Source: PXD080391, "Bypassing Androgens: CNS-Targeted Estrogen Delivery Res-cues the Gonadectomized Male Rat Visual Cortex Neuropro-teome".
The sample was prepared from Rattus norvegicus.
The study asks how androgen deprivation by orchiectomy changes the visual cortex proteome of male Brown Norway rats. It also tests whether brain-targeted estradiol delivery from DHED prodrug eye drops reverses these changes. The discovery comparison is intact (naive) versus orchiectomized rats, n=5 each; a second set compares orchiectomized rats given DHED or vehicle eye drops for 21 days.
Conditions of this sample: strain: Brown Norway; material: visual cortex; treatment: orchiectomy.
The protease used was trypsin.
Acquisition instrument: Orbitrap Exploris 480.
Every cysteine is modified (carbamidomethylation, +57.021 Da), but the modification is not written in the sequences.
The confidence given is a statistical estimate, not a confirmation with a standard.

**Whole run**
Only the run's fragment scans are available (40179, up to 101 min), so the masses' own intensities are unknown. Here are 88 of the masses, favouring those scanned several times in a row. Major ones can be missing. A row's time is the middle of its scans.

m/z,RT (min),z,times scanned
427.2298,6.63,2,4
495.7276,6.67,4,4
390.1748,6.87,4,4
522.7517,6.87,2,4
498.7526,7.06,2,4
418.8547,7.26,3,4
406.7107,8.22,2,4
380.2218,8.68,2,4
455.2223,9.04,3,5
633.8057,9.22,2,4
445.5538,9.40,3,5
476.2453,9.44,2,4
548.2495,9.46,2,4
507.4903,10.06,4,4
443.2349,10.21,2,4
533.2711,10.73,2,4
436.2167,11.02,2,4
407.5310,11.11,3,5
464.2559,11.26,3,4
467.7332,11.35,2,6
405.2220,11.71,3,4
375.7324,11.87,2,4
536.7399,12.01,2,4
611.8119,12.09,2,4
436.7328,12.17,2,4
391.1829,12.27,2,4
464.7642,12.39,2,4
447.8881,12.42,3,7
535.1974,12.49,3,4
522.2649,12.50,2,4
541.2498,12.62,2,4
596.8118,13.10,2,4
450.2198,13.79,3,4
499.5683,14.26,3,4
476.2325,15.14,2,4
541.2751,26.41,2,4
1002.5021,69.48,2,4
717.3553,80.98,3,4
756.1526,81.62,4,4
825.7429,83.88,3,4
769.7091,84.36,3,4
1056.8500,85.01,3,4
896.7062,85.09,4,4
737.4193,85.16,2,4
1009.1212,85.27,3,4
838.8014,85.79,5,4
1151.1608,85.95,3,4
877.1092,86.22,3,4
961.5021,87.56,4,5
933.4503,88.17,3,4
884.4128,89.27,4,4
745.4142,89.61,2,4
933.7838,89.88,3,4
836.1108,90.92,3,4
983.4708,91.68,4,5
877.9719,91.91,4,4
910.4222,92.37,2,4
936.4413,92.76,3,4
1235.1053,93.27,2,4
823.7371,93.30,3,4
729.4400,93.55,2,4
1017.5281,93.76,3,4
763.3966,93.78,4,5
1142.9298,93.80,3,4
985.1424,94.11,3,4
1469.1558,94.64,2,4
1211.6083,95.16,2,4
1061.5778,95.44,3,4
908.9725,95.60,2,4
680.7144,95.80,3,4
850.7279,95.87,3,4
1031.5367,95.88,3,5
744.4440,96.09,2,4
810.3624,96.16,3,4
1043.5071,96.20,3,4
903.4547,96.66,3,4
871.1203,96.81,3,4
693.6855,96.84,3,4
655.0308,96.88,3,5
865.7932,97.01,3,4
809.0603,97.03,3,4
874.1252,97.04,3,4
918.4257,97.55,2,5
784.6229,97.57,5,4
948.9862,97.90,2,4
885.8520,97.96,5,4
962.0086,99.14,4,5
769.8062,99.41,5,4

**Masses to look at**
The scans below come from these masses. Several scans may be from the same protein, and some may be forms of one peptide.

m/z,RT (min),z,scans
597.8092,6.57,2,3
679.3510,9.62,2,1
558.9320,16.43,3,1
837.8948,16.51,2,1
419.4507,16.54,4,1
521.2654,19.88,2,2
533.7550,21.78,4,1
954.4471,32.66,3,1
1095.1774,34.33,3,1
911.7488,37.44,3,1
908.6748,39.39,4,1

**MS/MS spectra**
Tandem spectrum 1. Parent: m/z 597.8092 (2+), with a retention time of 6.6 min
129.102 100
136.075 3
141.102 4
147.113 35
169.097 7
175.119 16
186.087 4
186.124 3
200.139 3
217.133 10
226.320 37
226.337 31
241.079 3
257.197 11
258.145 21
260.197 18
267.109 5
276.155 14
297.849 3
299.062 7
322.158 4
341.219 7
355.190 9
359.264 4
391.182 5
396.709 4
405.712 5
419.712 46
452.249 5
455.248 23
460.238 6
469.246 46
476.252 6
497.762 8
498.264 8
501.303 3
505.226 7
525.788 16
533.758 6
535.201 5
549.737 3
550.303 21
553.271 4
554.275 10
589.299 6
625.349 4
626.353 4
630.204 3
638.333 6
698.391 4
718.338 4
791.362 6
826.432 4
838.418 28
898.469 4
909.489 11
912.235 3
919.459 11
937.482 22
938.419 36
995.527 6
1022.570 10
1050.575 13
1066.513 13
Fragment assignments: 129.102 is y1-H2O | 136.075 is Imm-Y | 147.113 is y1 | 257.197 is b2 | 258.145 is y2-H2O | 276.155 is y2 | 391.182 is y3 | 460.238 is b8^2 | 505.226 is y4 | 533.758 is y9^2 | 589.299 is precursor-NH3^2 | 718.338 is y6 | 919.459 is b8 | 938.419 is y8 | 1066.513 is y9
Best match: KKGYNVNDEK
ID confidence: 99%
Protein: Brain acid soluble protein 1 (Basp1, Q05175)

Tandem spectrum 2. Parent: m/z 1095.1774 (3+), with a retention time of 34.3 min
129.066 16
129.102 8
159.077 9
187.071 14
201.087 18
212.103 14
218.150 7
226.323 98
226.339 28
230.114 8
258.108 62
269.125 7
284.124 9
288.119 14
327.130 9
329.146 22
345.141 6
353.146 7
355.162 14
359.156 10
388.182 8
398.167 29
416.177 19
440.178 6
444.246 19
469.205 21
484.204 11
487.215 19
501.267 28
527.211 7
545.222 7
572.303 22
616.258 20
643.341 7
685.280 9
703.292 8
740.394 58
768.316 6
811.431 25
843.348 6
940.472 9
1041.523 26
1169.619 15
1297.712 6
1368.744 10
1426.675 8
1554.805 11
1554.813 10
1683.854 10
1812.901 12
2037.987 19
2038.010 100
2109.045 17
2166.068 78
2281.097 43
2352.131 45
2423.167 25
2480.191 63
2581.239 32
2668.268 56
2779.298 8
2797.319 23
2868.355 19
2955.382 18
Fragment assignments: 129.066 is b2 | 129.102 is y1-H2O | 159.077 is AS internal | 187.071 is GE internal | 201.087 is EA internal | 218.150 is y2 | 230.114 is a3 | 258.108 is b3 | 284.124 is GPE internal | 288.119 is EAS internal | 329.146 is b4 | 345.141 is GEAS internal | 355.162 is PQE internal | 359.156 is EASA internal | 388.182 is a5 | 398.167 is b5-H2O | 416.177 is b5 | 444.246 is y4 | 469.205 is b6-H2O | 484.204 is PQEE internal | 487.215 is b6 | 501.267 is y5 | 572.303 is y6 | 616.258 is b7 | 643.341 is y7 | 685.280 is b8-H2O | 703.292 is b8 | 740.394 is y8 | 811.431 is y9 | 843.348 is b10-H2O | 940.472 is y10 | 1041.523 is y11 | 1169.619 is y12 | 1297.712 is y13 | 1368.744 is y14 | 1554.813 is y16 | 1683.854 is y17 | 1812.901 is y18 | 2038.010 is y20 | 2109.045 is y21 | 2166.068 is y22 | 2281.097 is y23 | 2352.131 is y24 | 2423.167 is y25 | 2480.191 is y26 | 2581.239 is y27 | 2668.268 is y28 | 2779.298 is y29-H2O | 2797.319 is y29 | 2868.355 is y30 | 2955.382 is y31
Best match: AGEASAESTGAADGAPQEEGEAKKTEAPAAGPEAK
ID confidence: 99%
Protein: Brain acid soluble protein 1 (Basp1, Q05175)

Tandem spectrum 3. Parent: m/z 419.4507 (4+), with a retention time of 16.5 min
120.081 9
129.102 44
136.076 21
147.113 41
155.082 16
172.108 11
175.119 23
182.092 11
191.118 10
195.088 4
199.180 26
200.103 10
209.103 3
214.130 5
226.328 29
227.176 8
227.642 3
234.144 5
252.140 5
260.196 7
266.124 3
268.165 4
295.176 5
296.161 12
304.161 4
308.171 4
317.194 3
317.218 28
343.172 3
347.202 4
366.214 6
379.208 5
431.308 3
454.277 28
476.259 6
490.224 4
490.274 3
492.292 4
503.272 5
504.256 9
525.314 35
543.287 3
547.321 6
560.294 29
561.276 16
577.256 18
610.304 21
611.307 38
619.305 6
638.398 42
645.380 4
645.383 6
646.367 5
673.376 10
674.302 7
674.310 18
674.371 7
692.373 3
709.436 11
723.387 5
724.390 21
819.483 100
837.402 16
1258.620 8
Fragment assignments: 129.102 is y1-H2O | 147.113 is y1 | 674.302 is b6 | 1258.620 is y12
Best match: ESAEEKPKDAADGEAK
ID confidence: 60%
Close rivals: something unlisted (confidence 40%)
Protein: Brain acid soluble protein 1 (Basp1, Q05175), if the peptide is right
Further peaks fit a co-eluting peptide: QALAHGLK/2 at m/z 419.25, with 200.103 is b2 | 260.196 is y2 | 317.218 is y3 | 454.277 is y4 | 525.314 is y5 | 638.398 is y6 | 709.436 is y7

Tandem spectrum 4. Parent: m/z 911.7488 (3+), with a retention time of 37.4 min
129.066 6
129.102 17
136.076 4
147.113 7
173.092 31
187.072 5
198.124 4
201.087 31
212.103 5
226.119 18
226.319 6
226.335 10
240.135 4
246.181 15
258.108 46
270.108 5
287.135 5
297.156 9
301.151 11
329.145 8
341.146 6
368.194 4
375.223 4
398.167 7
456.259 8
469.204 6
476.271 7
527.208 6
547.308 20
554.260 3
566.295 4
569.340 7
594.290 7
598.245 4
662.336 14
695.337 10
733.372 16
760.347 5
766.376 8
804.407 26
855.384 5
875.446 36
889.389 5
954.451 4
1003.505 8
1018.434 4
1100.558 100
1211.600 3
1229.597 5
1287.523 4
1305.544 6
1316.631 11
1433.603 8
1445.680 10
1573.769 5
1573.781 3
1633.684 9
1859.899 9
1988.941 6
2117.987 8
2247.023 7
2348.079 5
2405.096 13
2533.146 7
Fragment assignments: 129.066 is GA internal | 129.102 is y1-H2O | 147.113 is y1 | 173.092 is a2 | 187.072 is EG internal | 198.124 is PQ-CO internal | 201.087 is b2 | 226.119 is PQ internal | 246.181 is y2 | 258.108 is b3 | 287.135 is GTQ internal | 297.156 is PQA internal | 301.151 is a4 | 329.145 is b4 | 368.194 is PQAA internal | 375.223 is y3 | 469.204 is b6-H2O | 476.271 is y4 | 547.308 is y5 | 554.260 is PQAAAD internal | 598.245 is b7-H2O | 662.336 is y6 | 733.372 is y7 | 804.407 is y8 | 875.446 is y9 | 1003.505 is y10 | 1100.558 is y11 | 1211.600 is y12-H2O | 1229.597 is y12 | 1316.631 is y13 | 1445.680 is y14 | 1573.769 is y15 | 1633.684 is b16 | 1859.899 is y18 | 1988.941 is y19 | 2117.987 is y20 | 2247.023 is y21 | 2348.079 is y22 | 2405.096 is y23 | 2533.146 is y25
Best match: AEGAGTEEEGTQKESEPQAAADATEVK
ID confidence: 99%
Protein: Brain acid soluble protein 1 (Basp1, Q05175)

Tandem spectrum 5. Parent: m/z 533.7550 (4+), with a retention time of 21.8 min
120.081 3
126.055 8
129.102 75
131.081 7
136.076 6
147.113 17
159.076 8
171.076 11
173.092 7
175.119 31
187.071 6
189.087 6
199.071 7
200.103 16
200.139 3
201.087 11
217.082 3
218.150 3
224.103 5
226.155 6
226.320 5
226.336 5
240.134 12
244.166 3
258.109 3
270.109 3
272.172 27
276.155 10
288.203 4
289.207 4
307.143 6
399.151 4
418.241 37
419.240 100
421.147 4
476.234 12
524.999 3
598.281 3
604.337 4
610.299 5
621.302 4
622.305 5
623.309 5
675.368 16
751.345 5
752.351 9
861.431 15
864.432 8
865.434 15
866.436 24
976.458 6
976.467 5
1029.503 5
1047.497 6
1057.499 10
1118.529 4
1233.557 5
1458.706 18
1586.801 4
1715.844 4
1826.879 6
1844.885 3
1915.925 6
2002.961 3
Fragment assignments: 129.102 is y1-H2O | 147.113 is y1 | 189.087 is a2 | 199.071 is b2-H2O | 217.082 is b2 | 258.109 is DAA internal | 270.109 is b3-H2O | 276.155 is y2 | 399.151 is b4-H2O | 476.234 is y4 | 598.281 is PKDAAD internal | 675.368 is y6 | 861.431 is y8 | 976.458 is y9 | 1047.497 is y10 | 1118.529 is y11 | 1233.557 is y12 | 1458.706 is y14 | 1586.801 is y15 | 1715.844 is y16 | 1826.879 is y17-H2O | 1844.885 is y17 | 1915.925 is y18 | 2002.961 is y19
Best match: ESAEEKPKDAADGEAKAEEK
ID confidence: 99%
Protein: Brain acid soluble protein 1 (Basp1, Q05175)

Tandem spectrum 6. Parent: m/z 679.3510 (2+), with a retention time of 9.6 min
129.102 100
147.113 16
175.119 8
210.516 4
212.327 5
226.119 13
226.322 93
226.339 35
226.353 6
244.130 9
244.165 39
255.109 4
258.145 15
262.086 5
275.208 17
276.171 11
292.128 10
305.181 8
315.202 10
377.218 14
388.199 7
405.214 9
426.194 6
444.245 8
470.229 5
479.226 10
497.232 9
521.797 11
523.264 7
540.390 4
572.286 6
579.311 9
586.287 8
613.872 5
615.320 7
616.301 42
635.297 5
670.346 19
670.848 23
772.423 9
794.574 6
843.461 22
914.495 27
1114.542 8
Fragment assignments: 129.102 is y1-H2O | 147.113 is y1 | 244.165 is y2 | 315.202 is y3 | 426.194 is b4-H2O | 444.245 is y4 | 497.232 is b5-H2O | 521.797 is y10^2 | 579.311 is y11^2 | 586.287 is b6 | 670.346 is precursor-H2O^2 | 670.848 is precursor-H2O^2+i | 772.423 is y7 | 843.461 is y8 | 914.495 is y9 | 1114.542 is b11
Best match: EADKAAAKEEAPK
ID confidence: 99%
Protein: Brain acid soluble protein 1 (Basp1, Q05175)

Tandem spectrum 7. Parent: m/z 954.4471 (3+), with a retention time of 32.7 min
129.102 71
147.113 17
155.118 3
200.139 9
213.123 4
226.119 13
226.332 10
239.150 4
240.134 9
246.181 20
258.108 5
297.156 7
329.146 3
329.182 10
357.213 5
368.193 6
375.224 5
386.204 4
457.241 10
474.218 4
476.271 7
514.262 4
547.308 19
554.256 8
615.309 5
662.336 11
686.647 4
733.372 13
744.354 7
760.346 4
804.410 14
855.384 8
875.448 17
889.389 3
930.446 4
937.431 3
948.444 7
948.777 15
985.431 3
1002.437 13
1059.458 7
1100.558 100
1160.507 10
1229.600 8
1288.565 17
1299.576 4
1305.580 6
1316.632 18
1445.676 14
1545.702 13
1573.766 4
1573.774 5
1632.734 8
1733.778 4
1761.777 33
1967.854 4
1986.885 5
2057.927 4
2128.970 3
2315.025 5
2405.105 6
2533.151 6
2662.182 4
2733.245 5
Compared with scan 4, this peptide measures about 128.09 Da heavier. Shared peaks include scan 4's y9, y11, y12, y13, y14, y15, y23 and y25. Shifted by that mass: that scan's b2 to 329.182 (b3 here), b3 to 386.204 (b4 here), b4 to 457.241 (b5 here), b16 to 1761.777 (b17 here).
Fragment assignments: 129.102 is y1-H2O | 147.113 is y1 | 200.139 is b2 | 226.119 is PQ internal | 246.181 is y2 | 258.108 is AEG internal | 297.156 is PQA internal | 329.146 is AEGA internal | 329.182 is b3 | 357.213 is y3-H2O | 368.193 is b4-H2O | 375.224 is y3 | 386.204 is b4 | 457.241 is b5 | 474.218 is KESE internal | 476.271 is y4 | 514.262 is b6 | 547.308 is y5 | 554.256 is PQAAAD internal | 615.309 is b7 | 662.336 is y6 | 733.372 is y7 | 744.354 is b8 | 804.410 is y8 | 855.384 is b9-H2O | 875.448 is y9 | 930.446 is y18^2 | 948.444 is precursor-H2O^3 | 948.777 is precursor-NH3^3 | 985.431 is b19-NH3^2 | 1002.437 is b10 | 1059.458 is b11 | 1100.558 is y11 | 1160.507 is b12 | 1229.600 is y12 | 1288.565 is b13 | 1299.576 is b26-H2O^2 | 1316.632 is y13 | 1445.676 is y14 | 1545.702 is b15 | 1573.774 is y15 | 1632.734 is b16 | 1733.778 is a17 | 1761.777 is b17 | 1986.885 is b19 | 2057.927 is b20 | 2128.970 is b21 | 2315.025 is b23 | 2405.105 is y23 | 2533.151 is y25 | 2662.182 is y26 | 2733.245 is y27
Best match: KAEGAGTEEEGTQKESEPQAAADATEVK
ID confidence: 99%
Protein: Brain acid soluble protein 1 (Basp1, Q05175)

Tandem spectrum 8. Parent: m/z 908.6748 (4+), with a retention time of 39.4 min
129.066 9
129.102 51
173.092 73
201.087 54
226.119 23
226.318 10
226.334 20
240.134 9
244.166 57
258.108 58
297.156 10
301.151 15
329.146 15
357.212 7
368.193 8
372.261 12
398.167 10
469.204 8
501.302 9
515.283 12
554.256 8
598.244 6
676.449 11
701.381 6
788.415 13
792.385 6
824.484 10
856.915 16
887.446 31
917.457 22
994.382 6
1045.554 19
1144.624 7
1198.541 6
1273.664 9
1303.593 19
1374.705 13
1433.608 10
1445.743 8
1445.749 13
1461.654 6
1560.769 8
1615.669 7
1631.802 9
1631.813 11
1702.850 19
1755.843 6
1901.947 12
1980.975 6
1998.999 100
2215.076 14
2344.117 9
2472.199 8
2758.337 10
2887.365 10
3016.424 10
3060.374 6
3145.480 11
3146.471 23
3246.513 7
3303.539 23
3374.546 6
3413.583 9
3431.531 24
Against scan 4, this peptide measures about 898.45 Da heavier. Shared peaks include scan 4's b2, b3 and b4. Shifted by that mass: scan 4's y1 to 1045.554 (y9 here), y2 to 1144.624 (y10 here), y3 to 1273.664 (y11 here), y4 to 1374.705 (y12 here), y5 to 1445.749 (y13 here).
Fragment assignments: 129.066 is GA internal | 129.102 is y1-H2O | 173.092 is a2 | 201.087 is b2 | 226.119 is PQ internal | 244.166 is y2 | 258.108 is b3 | 297.156 is PQA internal | 301.151 is a4 | 329.146 is b4 | 357.212 is EVK internal | 368.193 is PQAA internal | 372.261 is y3 | 469.204 is b6-H2O | 501.302 is y4 | 554.256 is PQAAAD internal | 598.244 is b7-H2O | 701.381 is y6 | 788.415 is y7 | 887.446 is y17^2 | 917.457 is y8 | 1045.554 is y9 | 1144.624 is y10 | 1273.664 is y11 | 1374.705 is y12 | 1445.749 is y13 | 1560.769 is y14 | 1615.669 is b16-H2O | 1631.813 is y15 | 1702.850 is y16 | 1901.947 is y18 | 1980.975 is y19-H2O | 1998.999 is y19 | 2215.076 is y21 | 2344.117 is y22 | 2472.199 is y23 | 2758.337 is y26 | 2887.365 is y27 | 3016.424 is y28 | 3145.480 is y29 | 3146.471 is y29+i | 3246.513 is y30 | 3303.539 is y31 | 3374.546 is y32 | 3413.583 is y33-H2O
Best match: AEGAGTEEEGTQKESEPQAAADATEVKESAEEKPK
ID confidence: 99%
Protein: Brain acid soluble protein 1 (Basp1, Q05175)

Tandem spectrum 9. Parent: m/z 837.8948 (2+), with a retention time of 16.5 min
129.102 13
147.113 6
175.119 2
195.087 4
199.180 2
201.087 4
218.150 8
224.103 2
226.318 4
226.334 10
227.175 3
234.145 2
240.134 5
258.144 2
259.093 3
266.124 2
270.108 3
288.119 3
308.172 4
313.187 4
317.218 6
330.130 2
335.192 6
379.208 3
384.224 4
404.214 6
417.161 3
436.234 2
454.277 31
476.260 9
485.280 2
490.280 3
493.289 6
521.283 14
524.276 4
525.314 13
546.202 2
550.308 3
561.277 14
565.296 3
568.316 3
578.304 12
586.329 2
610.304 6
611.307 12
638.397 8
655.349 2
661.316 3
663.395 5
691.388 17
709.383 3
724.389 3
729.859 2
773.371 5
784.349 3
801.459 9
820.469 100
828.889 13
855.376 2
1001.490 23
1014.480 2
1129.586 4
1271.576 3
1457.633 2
Relative to scan 5, this peptide measures about 457.22 Da lighter. The peaks in common include scan 5's y1. Shifted by that mass: scan 5's y6 to 218.150 (y2 here), y8 to 404.214 (y4 here), y11 to 661.316 (y7 here), y14 to 1001.490 (y10 here), y15 to 1129.586 (y11 here).
Fragment assignments: 129.102 is y1-H2O | 147.113 is y1 | 218.150 is y2 | 270.108 is b3-H2O | 288.119 is b3 | 404.214 is y4 | 417.161 is b4 | 546.202 is b5 | 565.296 is y11^2 | 661.316 is y7 | 729.859 is y14^2 | 773.371 is y15^2 | 828.889 is precursor-H2O^2 | 1001.490 is y10 | 1014.480 is b9 | 1129.586 is y11 | 1271.576 is b12 | 1457.633 is b14
Best match: ESAEEKPKDAADGEAK
ID confidence: 99%
Protein: Brain acid soluble protein 1 (Basp1, Q05175)

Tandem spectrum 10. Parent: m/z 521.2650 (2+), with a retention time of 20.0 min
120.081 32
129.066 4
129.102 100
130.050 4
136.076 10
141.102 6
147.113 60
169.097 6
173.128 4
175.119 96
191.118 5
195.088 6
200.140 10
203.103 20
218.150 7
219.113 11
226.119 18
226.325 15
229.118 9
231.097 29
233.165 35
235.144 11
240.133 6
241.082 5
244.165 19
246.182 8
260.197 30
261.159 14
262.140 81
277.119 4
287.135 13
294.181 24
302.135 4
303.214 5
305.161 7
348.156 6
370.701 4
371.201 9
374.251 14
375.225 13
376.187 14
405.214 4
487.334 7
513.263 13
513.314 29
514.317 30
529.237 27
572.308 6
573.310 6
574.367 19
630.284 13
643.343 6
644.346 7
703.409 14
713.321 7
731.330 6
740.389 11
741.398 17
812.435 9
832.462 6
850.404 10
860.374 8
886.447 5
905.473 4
Relative to scan 2, the neutral mass is about 2241.99 Da lighter. Shared peaks include scan 2's y2, y6, y7 and y8.
Fragment assignments: 129.102 is y1-H2O | 147.113 is y1 | 200.140 is y2-H2O | 203.103 is a2 | 218.150 is y2 | 231.097 is b2 | 302.135 is b3 | 370.701 is y8^2 | 572.308 is y6 | 643.343 is y7 | 740.389 is y8
Best match: TEAPAAGPEAK
ID confidence: 90%
Protein: Brain acid soluble protein 1 (Basp1, Q05175)

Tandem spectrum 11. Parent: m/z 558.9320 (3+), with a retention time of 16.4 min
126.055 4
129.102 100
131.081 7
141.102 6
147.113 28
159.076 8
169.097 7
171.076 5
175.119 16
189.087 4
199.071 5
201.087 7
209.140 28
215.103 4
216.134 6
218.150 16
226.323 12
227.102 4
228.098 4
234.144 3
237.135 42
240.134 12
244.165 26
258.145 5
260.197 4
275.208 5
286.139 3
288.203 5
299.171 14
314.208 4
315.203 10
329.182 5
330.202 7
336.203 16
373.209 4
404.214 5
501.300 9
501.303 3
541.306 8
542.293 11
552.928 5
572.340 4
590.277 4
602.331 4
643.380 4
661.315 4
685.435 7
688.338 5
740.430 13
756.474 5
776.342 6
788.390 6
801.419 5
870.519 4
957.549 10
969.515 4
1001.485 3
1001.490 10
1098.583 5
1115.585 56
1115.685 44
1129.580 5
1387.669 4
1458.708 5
Same neutral mass as scan 9, in a different charge state and at about the same time. Recurring here: scan 9's y1, y2, y4, y7, y10 and y11.
Fragment assignments: 129.102 is y1-H2O | 147.113 is y1 | 189.087 is a2 | 199.071 is b2-H2O | 218.150 is y2 | 329.182 is y3-H2O | 404.214 is y4 | 552.928 is precursor-H2O^3 | 590.277 is y6 | 661.315 is y7 | 776.342 is y8 | 1001.490 is y10 | 1129.580 is y11 | 1387.669 is y13 | 1458.708 is y14
Best match: ESAEEKPKDAADGEAK
ID confidence: 99%
Protein: Brain acid soluble protein 1 (Basp1, Q05175)

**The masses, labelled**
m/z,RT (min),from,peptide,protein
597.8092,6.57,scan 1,KKGYNVNDEK,Basp1
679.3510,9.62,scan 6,EADKAAAKEEAPK,Basp1
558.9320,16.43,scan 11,ESAEEKPKDAADGEAK,Basp1
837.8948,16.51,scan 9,ESAEEKPKDAADGEAK,Basp1
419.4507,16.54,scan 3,ESAEEKPKDAADGEAK (uncertain),"Basp1, if the peptide is right"
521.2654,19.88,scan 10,TEAPAAGPEAK,Basp1
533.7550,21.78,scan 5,ESAEEKPKDAADGEAKAEEK,Basp1
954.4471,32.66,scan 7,KAEGAGTEEEGTQKESEPQAAADATEVK,Basp1
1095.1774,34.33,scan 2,AGEASAESTGAADGAPQEEGEAKKTEAPAAGPEAK,Basp1
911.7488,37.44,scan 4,AEGAGTEEEGTQKESEPQAAADATEVK,Basp1
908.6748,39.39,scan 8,AEGAGTEEEGTQKESEPQAAADATEVKESAEEKPK,Basp1

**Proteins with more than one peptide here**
- Scans 1, 2, 4, 5, 6, 7, 8, 9, 10 and 11: 9 peptides of Brain acid soluble protein 1 (Basp1, Q05175). These scans cover residues 9-18, 25-85 and 123-157 of its 220 residues. Scan 3 may belong here too.